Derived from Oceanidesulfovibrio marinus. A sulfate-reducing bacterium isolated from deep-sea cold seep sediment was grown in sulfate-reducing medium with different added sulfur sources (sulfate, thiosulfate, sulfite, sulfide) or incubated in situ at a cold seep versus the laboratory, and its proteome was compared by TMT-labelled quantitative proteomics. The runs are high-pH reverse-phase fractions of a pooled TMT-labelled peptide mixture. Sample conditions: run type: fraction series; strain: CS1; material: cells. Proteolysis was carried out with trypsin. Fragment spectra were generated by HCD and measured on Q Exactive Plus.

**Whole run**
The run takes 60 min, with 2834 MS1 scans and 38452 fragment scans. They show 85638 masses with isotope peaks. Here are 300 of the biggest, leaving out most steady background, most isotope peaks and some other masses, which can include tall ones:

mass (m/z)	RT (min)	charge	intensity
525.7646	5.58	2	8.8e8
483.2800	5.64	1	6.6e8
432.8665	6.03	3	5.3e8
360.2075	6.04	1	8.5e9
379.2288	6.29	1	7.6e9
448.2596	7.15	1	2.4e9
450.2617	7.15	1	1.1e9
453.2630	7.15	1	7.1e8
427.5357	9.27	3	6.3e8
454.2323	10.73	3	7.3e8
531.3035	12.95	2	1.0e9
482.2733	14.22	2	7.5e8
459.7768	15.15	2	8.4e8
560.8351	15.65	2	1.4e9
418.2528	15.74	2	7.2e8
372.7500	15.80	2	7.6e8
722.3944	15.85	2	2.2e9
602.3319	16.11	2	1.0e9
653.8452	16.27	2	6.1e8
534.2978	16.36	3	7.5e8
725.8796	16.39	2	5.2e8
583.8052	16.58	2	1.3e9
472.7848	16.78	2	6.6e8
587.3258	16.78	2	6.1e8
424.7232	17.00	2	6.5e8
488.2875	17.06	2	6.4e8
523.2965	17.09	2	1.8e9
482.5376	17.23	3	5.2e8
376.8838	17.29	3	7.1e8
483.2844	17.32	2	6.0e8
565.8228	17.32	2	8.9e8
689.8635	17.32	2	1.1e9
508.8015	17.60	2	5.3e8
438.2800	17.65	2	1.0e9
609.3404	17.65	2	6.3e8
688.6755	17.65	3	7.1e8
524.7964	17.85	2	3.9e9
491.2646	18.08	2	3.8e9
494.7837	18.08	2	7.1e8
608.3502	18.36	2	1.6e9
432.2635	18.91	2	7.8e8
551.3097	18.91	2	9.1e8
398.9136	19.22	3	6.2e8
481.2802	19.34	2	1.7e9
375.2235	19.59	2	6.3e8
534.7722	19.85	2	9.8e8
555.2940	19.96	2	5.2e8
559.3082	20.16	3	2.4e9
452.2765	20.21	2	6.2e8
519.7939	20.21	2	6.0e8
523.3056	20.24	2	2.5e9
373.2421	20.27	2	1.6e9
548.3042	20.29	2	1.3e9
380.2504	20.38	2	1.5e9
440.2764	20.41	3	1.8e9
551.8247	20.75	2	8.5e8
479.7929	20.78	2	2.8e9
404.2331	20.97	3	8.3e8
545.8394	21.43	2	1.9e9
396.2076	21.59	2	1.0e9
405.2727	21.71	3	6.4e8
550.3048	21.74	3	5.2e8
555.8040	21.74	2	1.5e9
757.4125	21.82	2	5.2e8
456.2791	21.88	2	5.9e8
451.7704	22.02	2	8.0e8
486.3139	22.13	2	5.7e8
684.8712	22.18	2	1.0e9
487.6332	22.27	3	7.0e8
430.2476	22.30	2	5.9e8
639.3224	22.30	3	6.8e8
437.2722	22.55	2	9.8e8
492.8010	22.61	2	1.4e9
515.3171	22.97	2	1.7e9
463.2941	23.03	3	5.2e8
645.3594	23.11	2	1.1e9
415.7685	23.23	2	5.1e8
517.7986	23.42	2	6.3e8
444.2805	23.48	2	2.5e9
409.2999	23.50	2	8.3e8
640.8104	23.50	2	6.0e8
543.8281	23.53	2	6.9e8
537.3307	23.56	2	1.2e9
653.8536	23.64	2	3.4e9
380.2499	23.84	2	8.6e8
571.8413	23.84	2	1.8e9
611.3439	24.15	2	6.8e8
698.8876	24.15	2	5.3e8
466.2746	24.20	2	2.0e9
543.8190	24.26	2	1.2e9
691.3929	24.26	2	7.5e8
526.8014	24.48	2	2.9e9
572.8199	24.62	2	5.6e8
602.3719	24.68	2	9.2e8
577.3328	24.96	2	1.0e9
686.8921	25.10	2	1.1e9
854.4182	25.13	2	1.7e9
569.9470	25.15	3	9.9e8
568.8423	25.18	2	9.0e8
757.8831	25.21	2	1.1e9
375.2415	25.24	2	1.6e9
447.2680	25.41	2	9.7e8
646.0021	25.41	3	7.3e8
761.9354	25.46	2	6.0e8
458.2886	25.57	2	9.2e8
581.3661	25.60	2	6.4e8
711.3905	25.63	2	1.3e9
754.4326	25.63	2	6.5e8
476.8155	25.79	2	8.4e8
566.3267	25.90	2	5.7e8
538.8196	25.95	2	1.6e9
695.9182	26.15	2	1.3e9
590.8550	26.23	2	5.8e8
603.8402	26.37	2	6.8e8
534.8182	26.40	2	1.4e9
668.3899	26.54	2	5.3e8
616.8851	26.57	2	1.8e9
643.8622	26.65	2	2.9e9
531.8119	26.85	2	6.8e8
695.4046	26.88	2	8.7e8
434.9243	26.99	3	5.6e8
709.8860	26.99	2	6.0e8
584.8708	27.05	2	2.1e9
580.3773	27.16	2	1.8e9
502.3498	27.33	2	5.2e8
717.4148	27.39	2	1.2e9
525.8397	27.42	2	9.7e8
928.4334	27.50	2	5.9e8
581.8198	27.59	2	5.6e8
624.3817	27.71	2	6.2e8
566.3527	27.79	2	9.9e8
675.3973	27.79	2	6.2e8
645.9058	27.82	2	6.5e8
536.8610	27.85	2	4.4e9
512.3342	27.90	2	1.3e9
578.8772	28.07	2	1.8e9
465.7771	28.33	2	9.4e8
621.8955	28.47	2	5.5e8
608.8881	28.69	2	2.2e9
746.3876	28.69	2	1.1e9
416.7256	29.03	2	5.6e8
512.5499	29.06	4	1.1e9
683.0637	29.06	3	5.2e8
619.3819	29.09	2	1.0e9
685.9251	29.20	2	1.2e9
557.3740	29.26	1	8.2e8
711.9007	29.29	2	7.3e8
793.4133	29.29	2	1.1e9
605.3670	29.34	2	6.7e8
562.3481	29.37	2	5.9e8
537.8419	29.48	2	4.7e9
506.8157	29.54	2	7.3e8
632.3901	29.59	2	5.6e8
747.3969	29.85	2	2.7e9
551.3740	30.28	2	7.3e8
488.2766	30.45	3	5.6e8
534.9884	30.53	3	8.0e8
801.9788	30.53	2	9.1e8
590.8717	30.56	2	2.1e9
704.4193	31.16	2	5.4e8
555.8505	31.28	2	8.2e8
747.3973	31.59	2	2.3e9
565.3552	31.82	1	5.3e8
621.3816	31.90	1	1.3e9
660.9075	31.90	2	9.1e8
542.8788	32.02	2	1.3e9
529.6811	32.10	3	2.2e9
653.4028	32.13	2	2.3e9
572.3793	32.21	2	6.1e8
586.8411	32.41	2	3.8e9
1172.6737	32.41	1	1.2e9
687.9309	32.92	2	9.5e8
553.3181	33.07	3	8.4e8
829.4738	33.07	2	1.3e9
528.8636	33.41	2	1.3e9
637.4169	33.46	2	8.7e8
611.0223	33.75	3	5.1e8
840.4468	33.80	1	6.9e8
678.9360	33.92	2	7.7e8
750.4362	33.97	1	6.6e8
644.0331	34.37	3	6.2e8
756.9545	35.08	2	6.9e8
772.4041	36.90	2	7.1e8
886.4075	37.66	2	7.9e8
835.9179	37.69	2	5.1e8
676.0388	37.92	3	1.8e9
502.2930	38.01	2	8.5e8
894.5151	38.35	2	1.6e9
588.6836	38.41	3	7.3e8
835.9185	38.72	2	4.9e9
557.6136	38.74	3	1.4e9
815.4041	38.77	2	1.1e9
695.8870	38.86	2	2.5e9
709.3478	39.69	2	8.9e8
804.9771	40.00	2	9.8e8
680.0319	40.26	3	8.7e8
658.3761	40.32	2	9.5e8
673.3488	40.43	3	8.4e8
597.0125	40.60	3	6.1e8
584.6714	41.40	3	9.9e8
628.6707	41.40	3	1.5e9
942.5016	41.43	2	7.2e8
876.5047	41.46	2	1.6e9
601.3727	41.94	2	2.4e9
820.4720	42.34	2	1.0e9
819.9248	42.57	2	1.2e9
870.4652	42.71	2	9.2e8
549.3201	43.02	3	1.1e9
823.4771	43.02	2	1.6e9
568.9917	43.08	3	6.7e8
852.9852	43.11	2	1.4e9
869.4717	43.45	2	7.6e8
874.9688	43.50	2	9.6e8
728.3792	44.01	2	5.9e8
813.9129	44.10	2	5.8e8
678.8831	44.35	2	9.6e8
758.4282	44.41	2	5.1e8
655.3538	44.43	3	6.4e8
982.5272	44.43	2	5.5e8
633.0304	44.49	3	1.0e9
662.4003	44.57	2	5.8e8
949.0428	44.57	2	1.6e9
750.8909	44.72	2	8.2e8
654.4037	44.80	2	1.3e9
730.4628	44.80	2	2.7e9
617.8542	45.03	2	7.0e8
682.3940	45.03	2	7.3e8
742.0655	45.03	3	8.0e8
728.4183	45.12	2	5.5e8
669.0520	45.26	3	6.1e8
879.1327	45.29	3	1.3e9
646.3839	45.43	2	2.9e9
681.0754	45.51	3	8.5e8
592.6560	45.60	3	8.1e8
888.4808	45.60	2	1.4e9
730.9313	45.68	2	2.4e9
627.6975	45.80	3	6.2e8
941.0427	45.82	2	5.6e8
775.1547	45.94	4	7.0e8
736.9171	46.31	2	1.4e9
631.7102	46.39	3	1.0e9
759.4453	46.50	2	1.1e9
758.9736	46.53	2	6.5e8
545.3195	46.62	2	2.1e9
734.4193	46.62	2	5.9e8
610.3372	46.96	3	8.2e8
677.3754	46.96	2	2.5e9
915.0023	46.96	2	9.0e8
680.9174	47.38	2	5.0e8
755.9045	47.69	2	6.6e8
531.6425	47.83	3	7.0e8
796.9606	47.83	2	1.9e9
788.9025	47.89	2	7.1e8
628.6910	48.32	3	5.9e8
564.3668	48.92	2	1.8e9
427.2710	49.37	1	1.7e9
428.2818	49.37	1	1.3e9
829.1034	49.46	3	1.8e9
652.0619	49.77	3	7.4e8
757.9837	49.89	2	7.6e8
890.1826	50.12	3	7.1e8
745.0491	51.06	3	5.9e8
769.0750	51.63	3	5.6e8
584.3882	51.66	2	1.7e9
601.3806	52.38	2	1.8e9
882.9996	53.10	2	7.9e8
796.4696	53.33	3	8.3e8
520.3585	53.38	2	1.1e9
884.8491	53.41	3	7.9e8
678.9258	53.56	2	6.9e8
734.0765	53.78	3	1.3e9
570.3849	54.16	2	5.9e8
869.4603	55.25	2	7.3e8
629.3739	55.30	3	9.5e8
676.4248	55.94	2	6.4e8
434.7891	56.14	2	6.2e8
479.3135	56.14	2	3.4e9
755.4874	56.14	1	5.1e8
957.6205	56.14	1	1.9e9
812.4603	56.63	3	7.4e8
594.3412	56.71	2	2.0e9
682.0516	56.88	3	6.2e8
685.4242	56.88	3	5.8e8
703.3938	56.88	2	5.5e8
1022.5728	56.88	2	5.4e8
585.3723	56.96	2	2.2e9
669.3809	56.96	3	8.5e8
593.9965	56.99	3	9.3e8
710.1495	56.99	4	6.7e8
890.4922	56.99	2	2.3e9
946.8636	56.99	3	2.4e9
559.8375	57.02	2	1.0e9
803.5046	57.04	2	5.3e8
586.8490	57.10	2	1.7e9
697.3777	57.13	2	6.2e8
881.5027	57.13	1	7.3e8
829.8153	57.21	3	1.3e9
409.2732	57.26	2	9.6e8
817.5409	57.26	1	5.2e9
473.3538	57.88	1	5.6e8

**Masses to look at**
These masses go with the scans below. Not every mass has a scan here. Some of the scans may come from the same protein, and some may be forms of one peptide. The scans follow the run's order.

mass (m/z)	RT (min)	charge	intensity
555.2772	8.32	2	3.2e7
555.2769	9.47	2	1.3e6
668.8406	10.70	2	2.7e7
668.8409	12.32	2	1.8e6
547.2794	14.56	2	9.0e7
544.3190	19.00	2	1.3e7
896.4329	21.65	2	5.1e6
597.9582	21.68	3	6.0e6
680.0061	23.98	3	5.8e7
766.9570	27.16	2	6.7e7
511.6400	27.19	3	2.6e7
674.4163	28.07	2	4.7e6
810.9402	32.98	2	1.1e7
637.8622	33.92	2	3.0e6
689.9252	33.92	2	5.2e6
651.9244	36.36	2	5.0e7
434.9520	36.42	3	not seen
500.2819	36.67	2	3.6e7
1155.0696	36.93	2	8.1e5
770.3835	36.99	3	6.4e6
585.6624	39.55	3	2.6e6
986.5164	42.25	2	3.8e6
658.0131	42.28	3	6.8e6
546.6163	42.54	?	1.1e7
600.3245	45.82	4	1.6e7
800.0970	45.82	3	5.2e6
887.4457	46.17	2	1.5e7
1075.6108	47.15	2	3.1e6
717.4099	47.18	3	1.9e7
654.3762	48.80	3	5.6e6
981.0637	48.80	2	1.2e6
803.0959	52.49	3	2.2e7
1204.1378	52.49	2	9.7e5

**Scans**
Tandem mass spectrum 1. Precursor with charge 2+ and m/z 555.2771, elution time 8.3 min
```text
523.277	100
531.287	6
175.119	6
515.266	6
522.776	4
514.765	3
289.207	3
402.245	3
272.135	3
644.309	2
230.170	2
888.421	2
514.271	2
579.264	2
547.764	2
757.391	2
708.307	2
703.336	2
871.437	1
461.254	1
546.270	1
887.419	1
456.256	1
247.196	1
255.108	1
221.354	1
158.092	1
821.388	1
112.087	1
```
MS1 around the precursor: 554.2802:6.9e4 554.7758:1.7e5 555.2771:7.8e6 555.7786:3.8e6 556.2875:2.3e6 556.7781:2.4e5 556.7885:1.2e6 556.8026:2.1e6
Explained peaks: y(1) = 175.119; y(3) = 402.245; y(4) = 531.287; b(3) = 579.264; b(4) = 708.307; b(5) = 821.388; y(1)-NH3 = 158.092; y(2)-NH3 = 272.135; b(3)-CH4SO = 515.266; b(4)-CH4SO = 644.309; b(5)-CH4SO = 757.391; b(6)-CH4SO = 871.437; a(1) = 289.207; parent-CH4SO(2+) = 523.277; parent-H2O(2+) = 546.270; imm R-NH3 = 112.087; cleaved tag = 230.170
First choice: (tmt)-SM(ox)DEINR - very strong, 99%
Protein: PAS domain-containing protein (E8L03_18510, A0ABX6NJG5)

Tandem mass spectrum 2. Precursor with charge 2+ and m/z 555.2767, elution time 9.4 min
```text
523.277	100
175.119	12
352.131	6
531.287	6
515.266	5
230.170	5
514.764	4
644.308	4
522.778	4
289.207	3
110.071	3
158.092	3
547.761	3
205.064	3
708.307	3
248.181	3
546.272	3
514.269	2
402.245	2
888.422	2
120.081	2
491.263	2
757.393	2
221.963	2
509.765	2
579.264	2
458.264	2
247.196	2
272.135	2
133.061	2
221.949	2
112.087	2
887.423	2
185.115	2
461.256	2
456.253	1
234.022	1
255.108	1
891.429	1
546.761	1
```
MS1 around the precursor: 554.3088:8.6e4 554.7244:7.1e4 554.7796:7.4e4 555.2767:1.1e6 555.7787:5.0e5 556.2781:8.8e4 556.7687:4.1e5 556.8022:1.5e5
The same precursor as scan 1. Recurring here: that scan's b(3), b(4), y(1), y(3) and y(4).
Explained peaks: y(1) = 175.119; y(3) = 402.245; y(4) = 531.287; b(3) = 579.264; b(4) = 708.307; y(1)-NH3 = 158.092; y(2)-NH3 = 272.135; b(3)-CH4SO = 515.266; b(4)-CH4SO = 644.308; b(5)-CH4SO = 757.393; a(1) = 289.207; parent-CH4SO(2+) = 523.277; parent-H2O(2+) = 546.272; parent-NH3(2+) = 546.761; imm R-NH3 = 112.087; cleaved tag = 230.170
First choice: (tmt)-SM(ox)DEINR - very strong, 98%
Protein: PAS domain-containing protein (E8L03_18510, A0ABX6NJG5)

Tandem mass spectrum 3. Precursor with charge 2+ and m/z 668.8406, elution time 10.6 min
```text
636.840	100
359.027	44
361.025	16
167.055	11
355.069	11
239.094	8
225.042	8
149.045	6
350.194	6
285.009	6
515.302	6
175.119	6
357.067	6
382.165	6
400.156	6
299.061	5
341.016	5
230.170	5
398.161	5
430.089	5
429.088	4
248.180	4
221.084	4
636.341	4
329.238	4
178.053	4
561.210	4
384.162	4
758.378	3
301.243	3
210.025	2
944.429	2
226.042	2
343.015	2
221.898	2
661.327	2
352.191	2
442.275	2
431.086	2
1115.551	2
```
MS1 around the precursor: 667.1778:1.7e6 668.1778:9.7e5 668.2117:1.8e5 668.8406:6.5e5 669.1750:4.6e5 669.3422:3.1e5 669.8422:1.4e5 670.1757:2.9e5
Explained peaks: y(1) = 175.119; b(1) = 329.238; b(3) = 515.302; y(7)-CH4SO = 758.378; a(1) = 301.243; parent-CH4SO(2+) = 636.840; cleaved tag = 230.170
First choice: (tmt)-VADETAQAM(ox)R - strong, 90%
Protein: PAS domain-containing protein (E8L03_18510, A0ABX6NJG5)

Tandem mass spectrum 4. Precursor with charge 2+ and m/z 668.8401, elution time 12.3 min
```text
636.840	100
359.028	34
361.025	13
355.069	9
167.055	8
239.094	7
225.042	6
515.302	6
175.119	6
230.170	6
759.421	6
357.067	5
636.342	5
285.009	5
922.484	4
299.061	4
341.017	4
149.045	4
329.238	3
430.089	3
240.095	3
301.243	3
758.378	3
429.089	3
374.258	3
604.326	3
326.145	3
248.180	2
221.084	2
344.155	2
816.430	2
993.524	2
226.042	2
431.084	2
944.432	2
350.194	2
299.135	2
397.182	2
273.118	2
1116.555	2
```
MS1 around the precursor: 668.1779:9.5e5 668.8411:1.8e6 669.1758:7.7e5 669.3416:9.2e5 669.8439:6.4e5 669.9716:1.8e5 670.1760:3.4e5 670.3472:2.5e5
The same precursor as scan 3, but 2 min later. The peaks in common include scan 3's b(1), b(3) and y(1).
Explained peaks: y(1) = 175.119; b(1) = 329.238; b(3) = 515.302; b(6) = 816.430; y(7)-CH4SO = 758.378; a(1) = 301.243; parent-CH4SO(2+) = 636.840; cleaved tag = 230.170
First choice: (tmt)-VADETAQAM(ox)R - strong, 90%
Protein: PAS domain-containing protein (E8L03_18510, A0ABX6NJG5)

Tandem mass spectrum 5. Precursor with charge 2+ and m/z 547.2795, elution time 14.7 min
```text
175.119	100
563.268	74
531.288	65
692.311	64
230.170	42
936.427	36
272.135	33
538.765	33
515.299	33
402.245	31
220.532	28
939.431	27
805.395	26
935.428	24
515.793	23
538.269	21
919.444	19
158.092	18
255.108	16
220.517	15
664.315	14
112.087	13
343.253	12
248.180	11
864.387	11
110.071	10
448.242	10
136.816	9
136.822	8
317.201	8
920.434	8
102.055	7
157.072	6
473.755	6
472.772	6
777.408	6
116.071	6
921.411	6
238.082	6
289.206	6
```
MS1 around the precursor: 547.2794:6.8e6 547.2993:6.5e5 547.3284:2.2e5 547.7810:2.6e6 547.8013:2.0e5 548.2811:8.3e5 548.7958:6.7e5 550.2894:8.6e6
Compared with scan 2, this peptide measures about 15.99 Da lighter. Shared peaks include that scan's y(1), y(3) and y(4). Shifted by that mass: scan 2's b(3) to 563.268, b(4) to 692.311.
Explained peaks: y(1) = 175.119; y(3) = 402.245; y(4) = 531.288; b(1) = 317.201; b(2) = 448.242; b(3) = 563.268; b(4) = 692.311; b(5) = 805.395; b(6) = 919.444; y(1)-NH3 = 158.092; y(2)-NH3 = 272.135; a(1) = 289.206; a(4) = 664.315; parent-H2O(2+) = 538.269; parent-NH3(2+) = 538.765; imm E = 102.055; imm R-NH3 = 112.087; cleaved tag = 230.170
First choice: (tmt)-SMDEINR - very strong, 99%
Protein: PAS domain-containing protein (E8L03_18510, A0ABX6NJG5)

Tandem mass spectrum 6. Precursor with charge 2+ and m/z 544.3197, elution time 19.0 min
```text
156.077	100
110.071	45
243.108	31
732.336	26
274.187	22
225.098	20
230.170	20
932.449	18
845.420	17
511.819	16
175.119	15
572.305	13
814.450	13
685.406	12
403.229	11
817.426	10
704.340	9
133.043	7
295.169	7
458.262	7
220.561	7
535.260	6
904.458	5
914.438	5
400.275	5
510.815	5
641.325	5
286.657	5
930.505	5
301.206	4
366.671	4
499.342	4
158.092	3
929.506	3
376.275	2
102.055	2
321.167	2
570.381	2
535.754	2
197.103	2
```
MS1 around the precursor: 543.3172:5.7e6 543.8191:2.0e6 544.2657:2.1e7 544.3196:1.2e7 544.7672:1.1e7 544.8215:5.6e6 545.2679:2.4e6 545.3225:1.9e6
Explained peaks: y(1) = 175.119; y(2) = 274.187; y(3) = 403.229; b(1) = 301.206; b(2) = 400.275; b(3) = 499.342; b(4) = 570.381; b(5) = 685.406; b(6) = 814.450; y(1)-NH3 = 158.092; imm E = 102.055; cleaved tag = 230.170
First choice: (tmt)-AVVADEVR - very strong, 99%
Protein: PAS domain-containing protein (E8L03_18510, A0ABX6NJG5)

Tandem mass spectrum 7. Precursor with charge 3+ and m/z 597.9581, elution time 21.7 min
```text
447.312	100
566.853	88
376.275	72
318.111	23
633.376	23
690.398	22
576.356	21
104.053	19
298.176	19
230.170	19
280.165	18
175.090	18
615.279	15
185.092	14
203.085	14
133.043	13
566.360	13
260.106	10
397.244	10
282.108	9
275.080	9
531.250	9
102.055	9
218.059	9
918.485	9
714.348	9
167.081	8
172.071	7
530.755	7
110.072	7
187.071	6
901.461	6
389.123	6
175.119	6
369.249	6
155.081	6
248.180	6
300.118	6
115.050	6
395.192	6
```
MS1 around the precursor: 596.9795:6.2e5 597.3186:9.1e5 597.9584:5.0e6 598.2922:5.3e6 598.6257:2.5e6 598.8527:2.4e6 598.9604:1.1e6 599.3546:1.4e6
Explained peaks: y(1) = 376.275; y(2) = 447.312; y(3) = 576.356; y(4) = 633.376; y(5) = 690.398; y(8) = 918.485; b(2) = 203.085; b(3) = 318.111; b(6) = 615.279; b(7) = 714.348; y(3)-NH3(2+) = 280.165; y(8)-NH3 = 901.461; y(9)-H2O(2+) = 530.755; y(9)-NH3(2+) = 531.250; a(2) = 175.090; int(GG) = 115.050; int(PS-H2O) = 167.081; int(GN) = 172.071; int(PS) = 185.092; int(AD) = 187.071; int(C(cam)G) = 218.059; int(VC(cam)) = 260.106; int(C(cam)GG) = 275.080; int(DPS-H2O) = 282.108; int(PSI) = 298.176; int(DPS) = 300.118; int(C(cam)GGN) = 389.123; int(PSIV) = 397.244; imm E = 102.055; imm M = 104.053; imm C(cam) = 133.043; cleaved tag = 230.170
First choice: MADPSIVC(cam)GGNGGEAK(tmt) - very strong, 99%
Protein: Pyruvate:ferredoxin oxidoreductase (nifJ, A0ABX6NC80)

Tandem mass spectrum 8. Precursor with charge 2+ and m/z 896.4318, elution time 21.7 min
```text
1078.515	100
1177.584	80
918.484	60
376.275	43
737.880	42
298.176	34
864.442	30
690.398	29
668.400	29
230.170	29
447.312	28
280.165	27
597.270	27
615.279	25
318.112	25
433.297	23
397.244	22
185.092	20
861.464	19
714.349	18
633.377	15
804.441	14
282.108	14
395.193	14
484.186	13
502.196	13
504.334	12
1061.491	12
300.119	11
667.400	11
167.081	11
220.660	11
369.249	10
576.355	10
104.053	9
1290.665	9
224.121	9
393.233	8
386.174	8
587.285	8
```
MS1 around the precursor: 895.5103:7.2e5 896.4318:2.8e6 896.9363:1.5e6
Same neutral mass as scan 7, in a different charge state and at about the same time. Shared peaks include that scan's b(6), b(7), y(1), y(2), y(3), y(4), y(5) and y(8).
Explained peaks: y(1) = 376.275; y(2) = 447.312; y(3) = 576.355; y(4) = 633.377; y(5) = 690.398; y(6) = 804.441; y(7) = 861.464; y(8) = 918.484; y(9) = 1078.515; y(10) = 1177.584; y(11) = 1290.665; y(13)(2+) = 737.880; b(3) = 318.112; b(5) = 502.196; b(6) = 615.279; b(7) = 714.349; y(9)-NH3 = 1061.491; b(5)-H2O = 484.186; b(6)-H2O = 597.270; a(6) = 587.285; int(PS-H2O) = 167.081; int(PS) = 185.092; int(PSI-H2O) = 280.165; int(DPS-H2O) = 282.108; int(PSI) = 298.176; int(DPS) = 300.119; int(PSIV) = 397.244; imm M = 104.053; cleaved tag = 230.170
First choice: MADPSIVC(cam)GGNGGEAK(tmt) - very strong, 99%
Protein: Pyruvate:ferredoxin oxidoreductase (nifJ, A0ABX6NC80)

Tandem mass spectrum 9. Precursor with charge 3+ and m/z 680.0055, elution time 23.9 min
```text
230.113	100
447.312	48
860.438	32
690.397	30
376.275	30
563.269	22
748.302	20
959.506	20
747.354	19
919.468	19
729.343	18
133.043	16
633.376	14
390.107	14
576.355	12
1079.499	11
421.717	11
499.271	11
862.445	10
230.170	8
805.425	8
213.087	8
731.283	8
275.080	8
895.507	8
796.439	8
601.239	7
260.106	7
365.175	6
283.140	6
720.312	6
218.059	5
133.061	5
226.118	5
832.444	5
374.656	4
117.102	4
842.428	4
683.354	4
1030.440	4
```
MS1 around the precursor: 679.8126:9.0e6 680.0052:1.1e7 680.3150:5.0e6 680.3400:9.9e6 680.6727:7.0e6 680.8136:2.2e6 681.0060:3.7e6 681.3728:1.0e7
Relative to scan 7, the neutral mass is about 246.14 Da heavier. Shared peaks include scan 7's y(1), y(2), y(3), y(4) and y(5).
Explained peaks: y(1) = 376.275; y(2) = 447.312; y(3) = 576.355; y(4) = 633.376; y(5) = 690.397; y(6) = 805.425; y(7) = 862.445; y(8) = 919.468; y(9) = 1079.499; b(3) = 563.269; b(5) = 747.354; b(6) = 860.438; b(7) = 959.506; b(3)-CH4SO = 499.271; b(5)-CH4SO = 683.354; b(5)-H2O = 729.343; b(6)-CH4SO = 796.439; b(6)-H2O = 842.428; b(7)-CH4SO = 895.507; a(6) = 832.444; int(DP) = 213.087; int(C(cam)G) = 218.059; int(VC(cam)) = 260.106; int(C(cam)GG) = 275.080; int(C(cam)GGN(deam)) = 390.107; imm C(cam) = 133.043; cleaved tag = 230.170
First choice: (tmt)-M(ox)ADPSIVC(cam)GGN(deam)GGEAK(tmt) - very strong, 99%
Protein: Pyruvate:ferredoxin oxidoreductase (nifJ, A0ABX6NC80)

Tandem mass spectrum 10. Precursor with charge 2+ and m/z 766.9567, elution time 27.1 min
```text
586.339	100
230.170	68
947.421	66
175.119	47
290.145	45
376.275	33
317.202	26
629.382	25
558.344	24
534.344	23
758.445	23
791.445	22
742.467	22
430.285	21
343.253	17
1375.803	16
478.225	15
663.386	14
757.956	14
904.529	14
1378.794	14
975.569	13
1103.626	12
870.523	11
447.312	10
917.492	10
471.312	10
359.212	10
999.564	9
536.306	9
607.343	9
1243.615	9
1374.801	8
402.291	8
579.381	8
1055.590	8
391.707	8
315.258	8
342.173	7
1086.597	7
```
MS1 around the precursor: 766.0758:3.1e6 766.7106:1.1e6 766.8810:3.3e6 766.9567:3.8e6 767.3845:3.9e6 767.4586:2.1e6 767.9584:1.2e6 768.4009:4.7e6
Explained peaks: y(1) = 376.275; y(2) = 447.312; y(3) = 534.344; y(4) = 663.386; y(5) = 791.445; y(6) = 904.529; y(7) = 975.569; y(8) = 1103.626; b(1) = 317.202; b(2) = 430.285; b(3) = 558.344; b(4) = 629.382; b(5) = 742.467; b(6) = 870.523; b(7) = 999.564; b(8) = 1086.597; a(2) = 402.291; parent-H2O(2+) = 757.956; parent-NH3(2+) = 758.445; cleaved tag = 230.170
First choice: (tmt)-SIQAIQESAK(tmt) - very strong, 99%
Protein: PAS domain-containing protein (E8L03_18510, A0ABX6NJG5)

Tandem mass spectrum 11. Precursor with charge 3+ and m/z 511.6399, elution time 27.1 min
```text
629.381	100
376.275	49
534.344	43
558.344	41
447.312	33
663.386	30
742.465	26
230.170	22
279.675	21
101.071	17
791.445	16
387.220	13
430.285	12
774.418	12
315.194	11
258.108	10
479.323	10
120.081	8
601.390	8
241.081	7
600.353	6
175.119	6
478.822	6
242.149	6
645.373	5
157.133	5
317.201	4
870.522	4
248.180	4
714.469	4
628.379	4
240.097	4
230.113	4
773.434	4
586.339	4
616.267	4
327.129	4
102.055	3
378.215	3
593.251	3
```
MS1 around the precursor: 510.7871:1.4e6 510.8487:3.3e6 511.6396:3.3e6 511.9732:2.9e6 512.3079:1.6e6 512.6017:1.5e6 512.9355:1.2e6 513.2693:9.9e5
The same neutral mass as scan 10, in a different charge state and at about the same time. The peaks in common include scan 10's b(4), b(5), b(6), y(1), y(2), y(3), y(4) and y(5).
Explained peaks: y(1) = 376.275; y(2) = 447.312; y(3) = 534.344; y(4) = 663.386; y(5) = 791.445; b(1) = 317.201; b(2) = 430.285; b(3) = 558.344; b(4) = 629.381; b(5) = 742.465; b(6) = 870.522; y(4)-H2O = 645.373; y(5)-H2O = 773.434; y(5)-NH3 = 774.418; y(5)-H2O(2+) = 387.220; a(4) = 601.390; a(5) = 714.469; int(QE-CO) = 230.113; int(QE-H2O) = 240.097; int(IQ) = 242.149; int(QE) = 258.108; imm Q = 101.071; imm E = 102.055; cleaved tag = 230.170
First choice: (tmt)-SIQAIQESAK(tmt) - very strong, 99%
Protein: PAS domain-containing protein (E8L03_18510, A0ABX6NJG5)

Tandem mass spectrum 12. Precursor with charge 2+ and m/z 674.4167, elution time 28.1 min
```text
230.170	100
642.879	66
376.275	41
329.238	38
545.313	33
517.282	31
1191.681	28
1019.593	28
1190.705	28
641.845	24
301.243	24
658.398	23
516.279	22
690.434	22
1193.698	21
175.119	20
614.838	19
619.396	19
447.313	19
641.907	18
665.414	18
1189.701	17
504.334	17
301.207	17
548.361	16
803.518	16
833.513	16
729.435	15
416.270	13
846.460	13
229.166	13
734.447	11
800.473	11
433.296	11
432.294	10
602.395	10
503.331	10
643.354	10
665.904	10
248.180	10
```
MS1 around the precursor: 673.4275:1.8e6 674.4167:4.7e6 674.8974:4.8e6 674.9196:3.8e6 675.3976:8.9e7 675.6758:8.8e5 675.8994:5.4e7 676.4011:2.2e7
Explained peaks: y(1) = 376.275; y(2) = 447.313; y(3) = 548.361; y(4) = 619.396; y(5) = 690.434; y(6) = 803.518; y(8) = 1019.593; b(1) = 329.238; b(2) = 416.270; b(3) = 545.313; b(4) = 658.398; b(5) = 729.435; b(6) = 800.473; a(1) = 301.243; parent-H2O(2+) = 665.414; parent-NH3(2+) = 665.904; cleaved tag = 230.170
First choice: (tmt)-VSEIAATAK(tmt) - very strong, 99%
Protein: PAS domain-containing protein (E8L03_18510, A0ABX6NJG5)

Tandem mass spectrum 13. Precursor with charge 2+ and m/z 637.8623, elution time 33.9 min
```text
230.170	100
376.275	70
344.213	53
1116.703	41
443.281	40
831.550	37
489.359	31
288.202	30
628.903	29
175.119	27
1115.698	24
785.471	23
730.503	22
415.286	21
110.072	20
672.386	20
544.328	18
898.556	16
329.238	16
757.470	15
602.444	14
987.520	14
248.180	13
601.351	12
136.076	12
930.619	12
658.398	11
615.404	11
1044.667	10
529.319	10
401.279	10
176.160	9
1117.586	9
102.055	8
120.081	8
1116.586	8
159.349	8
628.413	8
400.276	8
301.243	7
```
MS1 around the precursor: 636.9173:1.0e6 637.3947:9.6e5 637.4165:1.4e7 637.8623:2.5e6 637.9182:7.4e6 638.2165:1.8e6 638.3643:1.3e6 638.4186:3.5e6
Explained peaks: y(1) = 175.119; y(2) = 288.202; b(1) = 329.238; b(2) = 400.276; b(3) = 529.319; b(7) = 987.520; a(1) = 301.243; imm E = 102.055; cleaved tag = 230.170
First choice: (tmt)-VAELSEELR - strong, 90%
Protein: a variant or close relative of PAS domain-containing protein (E8L03_18510, A0ABX6NJG5)
Probably co-isolated: (tmt)-NVTGAILK(tmt) (2+, m/z 637.42): y(1) = 376.275; b(2) = 443.281; y(2) = 489.359; b(3) = 544.328; b(4) = 601.351; y(3) = 602.444; b(5) = 672.386; y(5) = 730.503; b(6) = 785.471; y(6) = 831.550; b(7) = 898.556; y(7) = 930.619

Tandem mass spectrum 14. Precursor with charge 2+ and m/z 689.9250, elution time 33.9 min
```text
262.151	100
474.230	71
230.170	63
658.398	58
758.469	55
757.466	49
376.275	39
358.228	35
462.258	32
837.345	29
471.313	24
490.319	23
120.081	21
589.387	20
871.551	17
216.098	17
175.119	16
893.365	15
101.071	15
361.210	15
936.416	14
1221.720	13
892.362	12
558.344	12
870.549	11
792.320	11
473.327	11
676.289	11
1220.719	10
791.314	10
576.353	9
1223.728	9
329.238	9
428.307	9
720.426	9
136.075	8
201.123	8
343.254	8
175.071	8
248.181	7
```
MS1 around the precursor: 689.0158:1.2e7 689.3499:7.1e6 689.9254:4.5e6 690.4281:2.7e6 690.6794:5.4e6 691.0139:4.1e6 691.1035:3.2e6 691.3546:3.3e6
Explained peaks: y(1) = 376.275; y(2) = 473.327; b(1) = 343.254; b(4) = 658.398; imm F = 120.081; cleaved tag = 230.170
First choice: (tmt)-LVSEFTPK(tmt) - weak, 40%
Protein: UvrABC system protein B (uvrB, A0A6P1ZIX3), if the peptide is right
Probably co-isolated: (tmt)-VVTEVLSSQTDSDPDSR (3+, m/z 688.68): y(1) = 175.119; y(2) = 262.151; b(2) = 428.307; y(4) = 474.230; y(6) = 676.289; b(5) = 757.466; y(7) = 791.314; b(6) = 870.549; y(8) = 892.362

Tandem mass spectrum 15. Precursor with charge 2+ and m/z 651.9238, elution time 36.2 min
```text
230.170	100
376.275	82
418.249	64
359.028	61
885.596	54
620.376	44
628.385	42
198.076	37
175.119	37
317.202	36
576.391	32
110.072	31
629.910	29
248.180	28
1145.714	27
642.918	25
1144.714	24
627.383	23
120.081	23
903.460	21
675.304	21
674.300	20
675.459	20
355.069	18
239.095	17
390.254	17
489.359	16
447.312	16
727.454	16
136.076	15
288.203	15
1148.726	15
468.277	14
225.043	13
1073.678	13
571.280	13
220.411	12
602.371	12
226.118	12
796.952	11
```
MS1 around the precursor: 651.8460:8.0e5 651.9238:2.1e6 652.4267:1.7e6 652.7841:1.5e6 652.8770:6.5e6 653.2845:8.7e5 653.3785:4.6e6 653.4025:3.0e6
Explained peaks: y(1) = 376.275; y(2) = 489.359; y(3) = 576.391; y(4) = 675.459; y(6) = 885.596; b(1) = 317.202; b(2) = 418.249; b(4) = 628.385; b(5) = 727.454; a(2) = 390.254; parent-H2O(2+) = 642.918; cleaved tag = 230.170
First choice: (tmt)-STPIVSLK(tmt) - very strong, 99%
Protein: ABC transporter ATP-binding protein (DQK91_19535, A0A6P1ZB28)

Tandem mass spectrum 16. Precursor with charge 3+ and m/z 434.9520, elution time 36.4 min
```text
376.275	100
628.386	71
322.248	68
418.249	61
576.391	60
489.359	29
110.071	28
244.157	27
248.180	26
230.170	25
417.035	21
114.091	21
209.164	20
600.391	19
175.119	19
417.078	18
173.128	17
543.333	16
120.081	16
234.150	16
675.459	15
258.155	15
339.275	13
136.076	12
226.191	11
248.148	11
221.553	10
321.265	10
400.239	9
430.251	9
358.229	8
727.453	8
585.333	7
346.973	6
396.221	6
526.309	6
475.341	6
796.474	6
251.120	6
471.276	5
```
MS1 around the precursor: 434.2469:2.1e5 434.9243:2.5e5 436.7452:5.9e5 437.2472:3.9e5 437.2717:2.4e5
The same neutral mass as scan 15, in a different charge state and at about the same time. The peaks in common include scan 15's b(2), b(4), b(5), y(1), y(2), y(3) and y(4).
Explained peaks: y(1) = 376.275; y(2) = 489.359; y(3) = 576.391; y(4) = 675.459; b(2) = 418.249; b(4) = 628.386; b(5) = 727.453; b(2)-H2O = 400.239; b(6)-H2O = 796.474; a(4) = 600.391; cleaved tag = 230.170
First choice: (tmt)-STPIVSLK(tmt) - very strong, 99%
Protein: ABC transporter ATP-binding protein (DQK91_19535, A0A6P1ZB28)

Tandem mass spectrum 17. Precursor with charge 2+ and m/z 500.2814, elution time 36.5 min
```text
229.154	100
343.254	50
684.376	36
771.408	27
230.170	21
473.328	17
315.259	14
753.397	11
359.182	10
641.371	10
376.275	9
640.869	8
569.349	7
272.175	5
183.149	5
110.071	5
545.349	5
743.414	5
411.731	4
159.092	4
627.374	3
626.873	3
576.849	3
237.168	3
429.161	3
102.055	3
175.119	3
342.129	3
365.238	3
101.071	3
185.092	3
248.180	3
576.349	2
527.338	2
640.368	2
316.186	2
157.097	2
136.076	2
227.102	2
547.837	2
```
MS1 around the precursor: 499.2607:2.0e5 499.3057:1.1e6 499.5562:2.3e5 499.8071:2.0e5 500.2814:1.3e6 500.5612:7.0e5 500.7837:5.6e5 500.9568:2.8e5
Explained peaks: y(2) = 229.154; y(3) = 316.186; b(1) = 343.254; b(3) = 569.349; b(4) = 684.376; b(5) = 771.408; b(5)-H2O = 753.397; a(1) = 315.259; a(5) = 743.414; int(SP-CO) = 157.097; int(SP) = 185.092; int(PE) = 227.102; int(PED) = 342.129; int(PEDS) = 429.161; imm E = 102.055; cleaved tag = 230.170
First choice: (tmt)-IPEDSPI - weak, 45%
Protein: ABC transporter ATP-binding protein (DQK91_19535, A0A6P1ZB28), if the peptide is right

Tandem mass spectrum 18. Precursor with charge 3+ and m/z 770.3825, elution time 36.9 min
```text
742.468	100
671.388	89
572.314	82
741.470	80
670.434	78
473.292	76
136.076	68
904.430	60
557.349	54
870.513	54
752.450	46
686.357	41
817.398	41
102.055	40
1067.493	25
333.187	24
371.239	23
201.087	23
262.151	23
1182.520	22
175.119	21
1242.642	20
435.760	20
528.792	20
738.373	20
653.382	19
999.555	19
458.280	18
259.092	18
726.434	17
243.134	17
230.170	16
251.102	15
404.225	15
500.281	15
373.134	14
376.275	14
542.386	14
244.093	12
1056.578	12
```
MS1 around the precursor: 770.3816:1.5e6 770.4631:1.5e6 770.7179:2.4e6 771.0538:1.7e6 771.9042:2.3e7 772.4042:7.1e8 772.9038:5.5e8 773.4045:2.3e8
Explained peaks: y(1) = 175.119; y(2) = 262.151; y(3) = 333.187; y(4) = 404.225; y(6) = 572.314; y(7) = 686.357; y(8) = 817.398; y(9) = 904.430; y(10) = 1067.493; y(11) = 1182.520; b(2) = 458.280; b(3) = 557.349; b(4) = 670.434; b(5) = 741.470; b(6) = 870.513; b(7) = 999.555; b(8) = 1056.578; b(10) = 1242.642; int(AE) = 201.087; int(GAD) = 244.093; int(YS) = 251.102; int(EE) = 259.092; int(EGAD) = 373.134; imm E = 102.055; imm Y = 136.076; cleaved tag = 230.170
First choice: (tmt)-EVVLAEEGADYSMNPAAASR - very strong, 99%
Protein: UvrABC system protein B (uvrB, A0A6P1ZIX3)

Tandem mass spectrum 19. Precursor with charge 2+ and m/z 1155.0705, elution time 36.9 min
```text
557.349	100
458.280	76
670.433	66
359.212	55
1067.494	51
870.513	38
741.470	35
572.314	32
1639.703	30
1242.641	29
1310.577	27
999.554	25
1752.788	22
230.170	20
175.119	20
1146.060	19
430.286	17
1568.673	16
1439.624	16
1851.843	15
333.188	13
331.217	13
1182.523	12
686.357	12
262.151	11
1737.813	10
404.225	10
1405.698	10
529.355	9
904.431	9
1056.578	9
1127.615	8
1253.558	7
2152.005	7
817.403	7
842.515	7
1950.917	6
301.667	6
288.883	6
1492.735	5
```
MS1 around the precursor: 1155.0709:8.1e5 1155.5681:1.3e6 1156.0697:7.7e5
Same neutral mass as scan 18, at another charge and at about the same time. The peaks in common include scan 18's y(3), y(4), y(6), y(7), y(8), y(9), y(10) and y(11).
Explained peaks: y(1) = 175.119; y(2) = 262.151; y(3) = 333.188; y(4) = 404.225; y(6) = 572.314; y(7) = 686.357; y(8) = 817.403; y(9) = 904.431; y(10) = 1067.494; y(11) = 1182.523; y(12) = 1253.558; y(13) = 1310.577; y(14) = 1439.624; y(15) = 1568.673; y(16) = 1639.703; y(17) = 1752.788; y(18) = 1851.843; y(19) = 1950.917; b(1) = 359.212; b(2) = 458.280; b(3) = 557.349; b(4) = 670.433; b(5) = 741.470; b(6) = 870.513; b(7) = 999.554; b(8) = 1056.578; b(9) = 1127.615; b(10) = 1242.641; b(11) = 1405.698; b(12) = 1492.735; b(14) = 1737.813; a(1) = 331.217; a(2) = 430.286; a(3) = 529.355; a(6) = 842.515; parent-H2O(2+) = 1146.060; cleaved tag = 230.170
First choice: (tmt)-EVVLAEEGADYSMNPAAASR - very strong, 99%
Protein: UvrABC system protein B (uvrB, A0A6P1ZIX3)

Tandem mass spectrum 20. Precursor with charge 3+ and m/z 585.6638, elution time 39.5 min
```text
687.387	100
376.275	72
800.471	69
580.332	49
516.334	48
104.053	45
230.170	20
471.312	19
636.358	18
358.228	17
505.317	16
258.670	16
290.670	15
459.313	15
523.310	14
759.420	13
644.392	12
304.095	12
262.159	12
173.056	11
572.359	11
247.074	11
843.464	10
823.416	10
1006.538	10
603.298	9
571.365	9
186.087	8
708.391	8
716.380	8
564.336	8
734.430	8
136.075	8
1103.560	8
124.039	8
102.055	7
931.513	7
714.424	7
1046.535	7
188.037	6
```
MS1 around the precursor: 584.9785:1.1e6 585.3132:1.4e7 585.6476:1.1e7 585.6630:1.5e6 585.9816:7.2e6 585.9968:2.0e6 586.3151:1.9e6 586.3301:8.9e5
Explained peaks: y(1) = 376.275; y(2) = 505.317; y(3) = 636.358; b(3) = 571.365; b(4) = 734.430; b(7) = 1006.538; imm E = 102.055; imm M = 104.053; imm Y = 136.075; cleaved tag = 230.170
First choice: (tmt)-IVEYSGQIMEK(tmt) - strong, 85%
Protein: Methyl-accepting transducer domain-containing protein (E8L03_04810, A0ABX6NE01)
Probably co-isolated: (tmt)-QITDLMDGAGM(ox)K(tmt) (3+, m/z 585.31): b(2) = 471.312; y(2) = 523.310; b(3) = 572.359; y(3) = 580.332; b(4) = 687.387; y(5) = 708.391; b(5) = 800.471; y(6) = 823.416; b(6) = 931.513; b(7) = 1046.535; b(8) = 1103.560

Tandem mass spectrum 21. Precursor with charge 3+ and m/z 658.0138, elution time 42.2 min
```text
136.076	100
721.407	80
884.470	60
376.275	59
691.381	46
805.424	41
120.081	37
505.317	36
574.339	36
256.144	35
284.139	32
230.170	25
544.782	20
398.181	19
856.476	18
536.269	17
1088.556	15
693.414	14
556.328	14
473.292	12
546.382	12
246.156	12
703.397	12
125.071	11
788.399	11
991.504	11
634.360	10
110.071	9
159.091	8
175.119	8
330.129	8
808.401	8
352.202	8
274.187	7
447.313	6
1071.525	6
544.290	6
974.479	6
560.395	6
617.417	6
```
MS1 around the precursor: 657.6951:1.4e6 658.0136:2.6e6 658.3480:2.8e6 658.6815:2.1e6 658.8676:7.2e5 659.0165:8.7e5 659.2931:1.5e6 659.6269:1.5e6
Explained peaks: y(1) = 376.275; y(2) = 505.317; y(3) = 634.360; y(4) = 691.381; y(5) = 805.424; y(6) = 991.504; y(7) = 1088.556; y(7)(2+) = 544.782; b(3) = 473.292; b(4) = 574.339; b(5) = 721.407; b(6) = 884.470; y(5)-NH3 = 788.399; y(6)-NH3 = 974.479; y(7)-NH3 = 1071.525; y(7)-NH3(2+) = 536.269; b(4)-H2O = 556.328; b(5)-H2O = 703.397; a(5) = 693.414; a(6) = 856.476; int(PW-CO) = 256.144; int(PW) = 284.139; int(PWN) = 398.181; imm F = 120.081; imm Y = 136.076; imm W = 159.091; cleaved tag = 230.170
First choice: (tmt)-SGVTFYPWNGEEK(tmt) - very strong, 99%
Protein: PAS domain-containing protein (E8L03_18510, A0ABX6NJG5)

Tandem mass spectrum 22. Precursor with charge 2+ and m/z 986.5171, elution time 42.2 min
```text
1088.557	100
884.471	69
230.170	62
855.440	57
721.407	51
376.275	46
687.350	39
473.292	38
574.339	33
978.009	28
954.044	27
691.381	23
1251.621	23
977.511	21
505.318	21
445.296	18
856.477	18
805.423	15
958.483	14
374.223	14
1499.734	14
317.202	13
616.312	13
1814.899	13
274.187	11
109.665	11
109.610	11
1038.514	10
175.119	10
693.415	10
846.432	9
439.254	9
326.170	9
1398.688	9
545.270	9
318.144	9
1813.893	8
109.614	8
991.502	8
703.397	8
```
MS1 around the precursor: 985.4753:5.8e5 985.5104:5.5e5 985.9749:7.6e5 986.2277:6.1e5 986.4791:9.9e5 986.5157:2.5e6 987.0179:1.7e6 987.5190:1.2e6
Same neutral mass as scan 21, in a different charge state and at about the same time. Recurring here: that scan's b(5), b(6), y(1), y(2), y(4), y(5), y(6) and y(7).
Explained peaks: y(1) = 376.275; y(2) = 505.318; y(4) = 691.381; y(5) = 805.423; y(6) = 991.502; y(7) = 1088.557; y(8) = 1251.621; y(9) = 1398.688; y(10) = 1499.734; b(1) = 317.202; b(2) = 374.223; b(3) = 473.292; b(4) = 574.339; b(5) = 721.407; b(6) = 884.471; b(5)-H2O = 703.397; a(3) = 445.296; a(5) = 693.415; a(6) = 856.477; parent-H2O(2+) = 977.511; parent-NH3(2+) = 978.009; cleaved tag = 230.170
First choice: (tmt)-SGVTFYPWNGEEK(tmt) - very strong, 99%
Protein: PAS domain-containing protein (E8L03_18510, A0ABX6NJG5)

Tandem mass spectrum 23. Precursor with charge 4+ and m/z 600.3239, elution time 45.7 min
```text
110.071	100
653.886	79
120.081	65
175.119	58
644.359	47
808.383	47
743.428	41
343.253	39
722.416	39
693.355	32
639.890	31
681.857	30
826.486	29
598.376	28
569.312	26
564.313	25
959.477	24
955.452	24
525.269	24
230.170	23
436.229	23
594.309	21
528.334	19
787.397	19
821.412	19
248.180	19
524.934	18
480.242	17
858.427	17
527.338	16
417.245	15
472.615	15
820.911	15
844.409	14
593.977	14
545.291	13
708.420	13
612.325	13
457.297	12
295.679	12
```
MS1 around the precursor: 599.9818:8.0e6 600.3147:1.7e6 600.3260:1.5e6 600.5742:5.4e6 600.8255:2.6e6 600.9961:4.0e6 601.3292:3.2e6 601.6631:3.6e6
Explained peaks: y(1) = 175.119; y(3) = 417.245; y(4) = 564.313; y(5) = 693.355; y(6) = 808.383; y(7) = 955.452; y(12)(3+) = 524.934; y(13)(2+) = 844.409; b(1) = 343.253; b(3) = 527.338; b(4) = 598.376; b(6) = 826.486; b(10)(2+) = 653.886; b(11)(2+) = 722.416; b(13)(3+) = 569.312; b(14)(3+) = 612.325; imm H = 110.071; imm F = 120.081; cleaved tag = 230.170; y(12)(3+)+i = 525.269
First choice: (tmt)-LPSALDNRPLHFDEFLER - very strong, 99%
Protein: UvrABC system protein B (uvrB, A0A6P1ZIX3)

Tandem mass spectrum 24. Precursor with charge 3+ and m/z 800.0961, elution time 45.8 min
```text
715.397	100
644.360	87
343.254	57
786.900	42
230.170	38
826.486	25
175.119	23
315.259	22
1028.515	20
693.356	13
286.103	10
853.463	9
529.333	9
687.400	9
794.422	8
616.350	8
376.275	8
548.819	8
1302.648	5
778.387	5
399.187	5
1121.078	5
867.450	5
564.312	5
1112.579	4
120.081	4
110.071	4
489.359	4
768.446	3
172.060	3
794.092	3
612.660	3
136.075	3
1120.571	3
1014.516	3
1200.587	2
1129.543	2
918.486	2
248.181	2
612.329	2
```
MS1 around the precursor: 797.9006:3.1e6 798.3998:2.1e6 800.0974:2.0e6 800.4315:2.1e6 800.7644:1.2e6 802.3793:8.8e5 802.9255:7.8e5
Same neutral mass as scan 23, at another charge and at about the same time. The peaks in common include scan 23's b(1), b(6), y(1), y(4) and y(5).
Explained peaks: y(1) = 175.119; y(4) = 564.312; y(5) = 693.356; y(10) = 1302.648; y(12)(2+) = 786.900; y(17)(2+) = 1028.515; b(1) = 343.254; b(6) = 826.486; b(8)(2+) = 548.819; b(13)(2+) = 853.463; b(17)(2+) = 1112.579; y(12)-NH3(2+) = 778.387; a(1) = 315.259; parent-H2O(3+) = 794.092; parent-NH3(3+) = 794.422; imm H = 110.071; imm F = 120.081; cleaved tag = 230.170
First choice: (tmt)-LPSALDNRPLHFDEFLER - strong, 90%
Protein: UvrABC system protein B (uvrB, A0A6P1ZIX3)

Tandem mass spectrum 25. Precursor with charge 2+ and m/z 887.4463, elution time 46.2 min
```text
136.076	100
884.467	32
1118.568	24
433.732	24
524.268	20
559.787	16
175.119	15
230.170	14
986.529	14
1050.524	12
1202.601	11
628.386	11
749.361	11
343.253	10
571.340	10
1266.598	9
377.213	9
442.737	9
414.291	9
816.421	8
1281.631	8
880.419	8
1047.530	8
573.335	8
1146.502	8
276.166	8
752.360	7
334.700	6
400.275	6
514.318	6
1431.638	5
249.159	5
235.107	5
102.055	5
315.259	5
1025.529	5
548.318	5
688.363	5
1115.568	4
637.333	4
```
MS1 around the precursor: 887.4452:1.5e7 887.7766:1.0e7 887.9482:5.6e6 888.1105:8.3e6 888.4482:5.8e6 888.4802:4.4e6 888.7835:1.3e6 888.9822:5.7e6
Explained peaks: y(1) = 175.119; y(4) = 548.318; y(8) = 1146.502; y(11) = 1431.638; b(1) = 343.253; b(2) = 414.291; b(4) = 628.386; y(5)-NH3 = 749.361; a(1) = 315.259; imm Y = 136.076; cleaved tag = 230.170
First choice: (tmt)-LAVDC(cam)GYW(diox)PLYR - weak, 40%
Protein: Pyruvate:ferredoxin oxidoreductase (nifJ, A0ABX6NC80), if the peptide is right

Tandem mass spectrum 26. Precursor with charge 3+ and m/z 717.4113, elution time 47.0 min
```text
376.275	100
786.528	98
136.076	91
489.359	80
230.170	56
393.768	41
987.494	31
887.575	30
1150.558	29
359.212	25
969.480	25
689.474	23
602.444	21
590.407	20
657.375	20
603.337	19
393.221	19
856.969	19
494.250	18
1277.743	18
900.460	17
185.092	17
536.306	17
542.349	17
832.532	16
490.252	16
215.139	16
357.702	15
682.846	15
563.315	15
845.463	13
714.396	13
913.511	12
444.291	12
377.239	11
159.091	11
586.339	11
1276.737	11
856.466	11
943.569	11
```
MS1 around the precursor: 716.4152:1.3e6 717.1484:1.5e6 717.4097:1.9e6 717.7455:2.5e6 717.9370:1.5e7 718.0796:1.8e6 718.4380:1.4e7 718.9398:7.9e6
Explained peaks: y(1) = 376.275; y(2) = 489.359; y(3) = 602.444; y(4) = 689.474; y(5) = 786.528; y(5)(2+) = 393.768; y(6) = 887.575; y(6)(2+) = 444.291; b(3) = 542.349; b(4) = 657.375; b(5) = 714.396; b(7) = 900.460; b(8) = 987.494; b(9) = 1150.558; b(8)-H2O = 969.480; int(PS) = 185.092; int(IT) = 215.139; imm Y = 136.076; cleaved tag = 230.170
First choice: (tmt)-ALQDGADSYITPSILK(tmt) - very strong, 99%
Protein: PAS domain-containing protein (E8L03_18510, A0ABX6NJG5)
Probably co-isolated: (tmt)-EMLLETLK(tmt) (2+, m/z 717.94): b(2) = 490.252; y(3) = 590.407; b(3) = 603.337; y(5) = 832.532; b(5) = 845.463

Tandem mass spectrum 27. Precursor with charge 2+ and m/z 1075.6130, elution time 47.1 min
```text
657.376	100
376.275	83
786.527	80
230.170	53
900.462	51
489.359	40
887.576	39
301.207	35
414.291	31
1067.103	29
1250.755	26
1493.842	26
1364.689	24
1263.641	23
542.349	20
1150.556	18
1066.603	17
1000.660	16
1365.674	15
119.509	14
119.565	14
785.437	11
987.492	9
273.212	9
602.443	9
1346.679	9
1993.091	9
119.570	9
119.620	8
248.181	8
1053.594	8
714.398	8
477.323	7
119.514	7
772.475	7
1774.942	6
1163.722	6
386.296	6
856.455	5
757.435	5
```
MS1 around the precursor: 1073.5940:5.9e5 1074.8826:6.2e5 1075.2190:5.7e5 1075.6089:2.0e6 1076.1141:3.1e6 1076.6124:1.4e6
Same neutral mass as scan 26, in a different charge state and at about the same time. The peaks in common include scan 26's b(7), b(8), b(9), y(1), y(2), y(3), y(5) and y(6).
Explained peaks: y(1) = 376.275; y(2) = 489.359; y(3) = 602.443; y(5) = 786.527; y(6) = 887.576; y(7) = 1000.660; y(8) = 1163.722; y(9) = 1250.755; y(12) = 1493.842; b(1) = 301.207; b(2) = 414.291; b(3) = 542.349; b(4) = 657.376; b(5) = 714.398; b(6) = 785.437; b(7) = 900.462; b(8) = 987.492; b(9) = 1150.556; b(10) = 1263.641; b(11) = 1364.689; b(15) = 1774.942; b(11)-H2O = 1346.679; a(1) = 273.212; a(2) = 386.296; a(6) = 757.435; parent-H2O(2+) = 1066.603; parent-NH3(2+) = 1067.103; cleaved tag = 230.170
First choice: (tmt)-ALQDGADSYITPSILK(tmt) - very strong, 99%
Protein: PAS domain-containing protein (E8L03_18510, A0ABX6NJG5)

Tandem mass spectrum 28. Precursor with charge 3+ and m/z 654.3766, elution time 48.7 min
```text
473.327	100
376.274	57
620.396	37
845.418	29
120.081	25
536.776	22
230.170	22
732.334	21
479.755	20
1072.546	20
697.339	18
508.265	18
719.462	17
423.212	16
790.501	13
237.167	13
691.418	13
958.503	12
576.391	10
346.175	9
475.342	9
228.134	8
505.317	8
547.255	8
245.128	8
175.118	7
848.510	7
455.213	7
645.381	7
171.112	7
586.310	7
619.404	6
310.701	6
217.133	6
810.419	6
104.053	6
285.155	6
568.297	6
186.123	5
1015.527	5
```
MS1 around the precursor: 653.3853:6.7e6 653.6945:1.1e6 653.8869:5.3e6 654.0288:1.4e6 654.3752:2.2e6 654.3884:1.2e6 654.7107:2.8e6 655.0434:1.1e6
Explained peaks: y(1) = 376.274; y(2) = 473.327; y(2)(2+) = 237.167; y(3) = 620.396; y(3)(2+) = 310.701; y(4) = 719.462; y(5) = 790.501; b(3) = 547.255; b(5) = 732.334; b(6) = 845.418; b(7) = 958.503; b(8) = 1015.527; b(9) = 1072.546; int(LG) = 171.112; int(FP-CO) = 217.133; int(LGG) = 228.134; int(FP) = 245.128; int(GGVA) = 285.155; imm F = 120.081; cleaved tag = 230.170
First choice: (tmt)-DSN(deam)GQLLGGVAVFPK(tmt) - strong, 90%
Protein: PAS domain-containing protein (E8L03_18510, A0ABX6NJG5)

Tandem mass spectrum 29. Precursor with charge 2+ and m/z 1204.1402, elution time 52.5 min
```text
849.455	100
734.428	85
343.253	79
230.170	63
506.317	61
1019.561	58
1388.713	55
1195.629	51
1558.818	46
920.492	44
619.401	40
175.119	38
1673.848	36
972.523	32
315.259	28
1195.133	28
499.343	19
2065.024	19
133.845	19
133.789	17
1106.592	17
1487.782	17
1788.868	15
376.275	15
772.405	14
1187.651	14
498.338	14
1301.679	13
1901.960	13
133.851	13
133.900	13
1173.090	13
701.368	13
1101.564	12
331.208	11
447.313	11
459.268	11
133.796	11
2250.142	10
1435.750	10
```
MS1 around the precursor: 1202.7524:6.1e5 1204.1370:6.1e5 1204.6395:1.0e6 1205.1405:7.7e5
Explained peaks: y(1) = 175.119; y(3) = 331.208; y(4) = 459.268; y(6) = 701.368; y(7) = 772.405; y(9) = 972.523; y(10) = 1101.564; y(12) = 1301.679; y(13) = 1388.713; y(14) = 1487.782; y(15) = 1558.818; y(16) = 1673.848; y(17) = 1788.868; y(18) = 1901.960; y(19) = 2065.024; b(1) = 343.253; b(2) = 506.317; b(3) = 619.401; b(4) = 734.428; b(5) = 849.455; b(6) = 920.492; b(7) = 1019.561; b(8) = 1106.592; b(11) = 1435.750; b(9)-H2O = 1187.651; a(1) = 315.259; parent-H2O(2+) = 1195.133; parent-NH3(2+) = 1195.629; cleaved tag = 230.170
First choice: (tmt)-LYLDDAVSVTESLANQQGVR - very strong, 99%
Protein: PAS domain-containing protein (E8L03_18510, A0ABX6NJG5)

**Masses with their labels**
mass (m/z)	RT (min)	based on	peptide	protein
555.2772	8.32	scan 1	(tmt)-SM(ox)DEINR	PAS domain-containing protein (A0ABX6NJG5)
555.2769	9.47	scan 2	(tmt)-SM(ox)DEINR	PAS domain-containing protein (A0ABX6NJG5)
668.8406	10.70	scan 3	(tmt)-VADETAQAM(ox)R	PAS domain-containing protein (A0ABX6NJG5)
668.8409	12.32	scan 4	(tmt)-VADETAQAM(ox)R	PAS domain-containing protein (A0ABX6NJG5)
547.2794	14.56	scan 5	(tmt)-SMDEINR	PAS domain-containing protein (A0ABX6NJG5)
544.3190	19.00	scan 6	(tmt)-AVVADEVR	PAS domain-containing protein (A0ABX6NJG5)
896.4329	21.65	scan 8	MADPSIVC(cam)GGNGGEAK(tmt)	nifJ
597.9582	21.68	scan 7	MADPSIVC(cam)GGNGGEAK(tmt)	nifJ
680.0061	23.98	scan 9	(tmt)-M(ox)ADPSIVC(cam)GGN(deam)GGEAK(tmt)	nifJ
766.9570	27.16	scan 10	(tmt)-SIQAIQESAK(tmt)	PAS domain-containing protein (A0ABX6NJG5)
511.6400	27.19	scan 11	(tmt)-SIQAIQESAK(tmt)	PAS domain-containing protein (A0ABX6NJG5)
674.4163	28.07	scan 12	(tmt)-VSEIAATAK(tmt)	PAS domain-containing protein (A0ABX6NJG5)
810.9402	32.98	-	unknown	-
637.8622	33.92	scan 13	(tmt)-VAELSEELR	a variant or close relative of PAS domain-containing protein (A0ABX6NJG5)
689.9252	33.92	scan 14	(tmt)-LVSEFTPK(tmt) (only a guess)	uvrB, if the peptide is right
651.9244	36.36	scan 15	(tmt)-STPIVSLK(tmt)	ABC transporter ATP-binding protein (A0A6P1ZB28)
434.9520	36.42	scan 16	(tmt)-STPIVSLK(tmt)	ABC transporter ATP-binding protein (A0A6P1ZB28)
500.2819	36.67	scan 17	(tmt)-IPEDSPI (only a guess)	ABC transporter ATP-binding protein (A0A6P1ZB28), if the peptide is right
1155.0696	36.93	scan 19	(tmt)-EVVLAEEGADYSMNPAAASR	uvrB
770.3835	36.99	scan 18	(tmt)-EVVLAEEGADYSMNPAAASR	uvrB
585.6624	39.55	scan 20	(tmt)-IVEYSGQIMEK(tmt)	Methyl-accepting transducer domain-containing protein (A0ABX6NE01)
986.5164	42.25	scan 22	(tmt)-SGVTFYPWNGEEK(tmt)	PAS domain-containing protein (A0ABX6NJG5)
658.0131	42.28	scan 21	(tmt)-SGVTFYPWNGEEK(tmt)	PAS domain-containing protein (A0ABX6NJG5)
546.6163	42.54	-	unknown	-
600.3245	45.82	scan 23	(tmt)-LPSALDNRPLHFDEFLER	uvrB
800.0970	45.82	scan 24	(tmt)-LPSALDNRPLHFDEFLER	uvrB
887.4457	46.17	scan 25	(tmt)-LAVDC(cam)GYW(diox)PLYR (only a guess)	nifJ, if the peptide is right
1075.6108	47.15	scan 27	(tmt)-ALQDGADSYITPSILK(tmt)	PAS domain-containing protein (A0ABX6NJG5)
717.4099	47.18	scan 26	(tmt)-ALQDGADSYITPSILK(tmt)	PAS domain-containing protein (A0ABX6NJG5)
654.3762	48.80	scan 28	(tmt)-DSN(deam)GQLLGGVAVFPK(tmt)	PAS domain-containing protein (A0ABX6NJG5)
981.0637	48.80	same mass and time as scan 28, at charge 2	(tmt)-DSN(deam)GQLLGGVAVFPK(tmt)	PAS domain-containing protein (A0ABX6NJG5)
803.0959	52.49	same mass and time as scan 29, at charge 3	(tmt)-LYLDDAVSVTESLANQQGVR	PAS domain-containing protein (A0ABX6NJG5)
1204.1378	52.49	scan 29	(tmt)-LYLDDAVSVTESLANQQGVR	PAS domain-containing protein (A0ABX6NJG5)

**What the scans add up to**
- Scans 1, 2, 3, 4, 5, 6, 10, 11, 12, 13, 21, 22, 26, 27, 28 and 29: 10 peptides of PAS domain-containing protein (E8L03_18510, A0ABX6NJG5) or of its close relatives.
- Scans 18, 19, 23 and 24: 2 peptides of UvrABC system protein B (uvrB, A0A6P1ZIX3). These scans cover residues 368-385 and 615-634 of its 675 residues. Scan 14 may belong here too.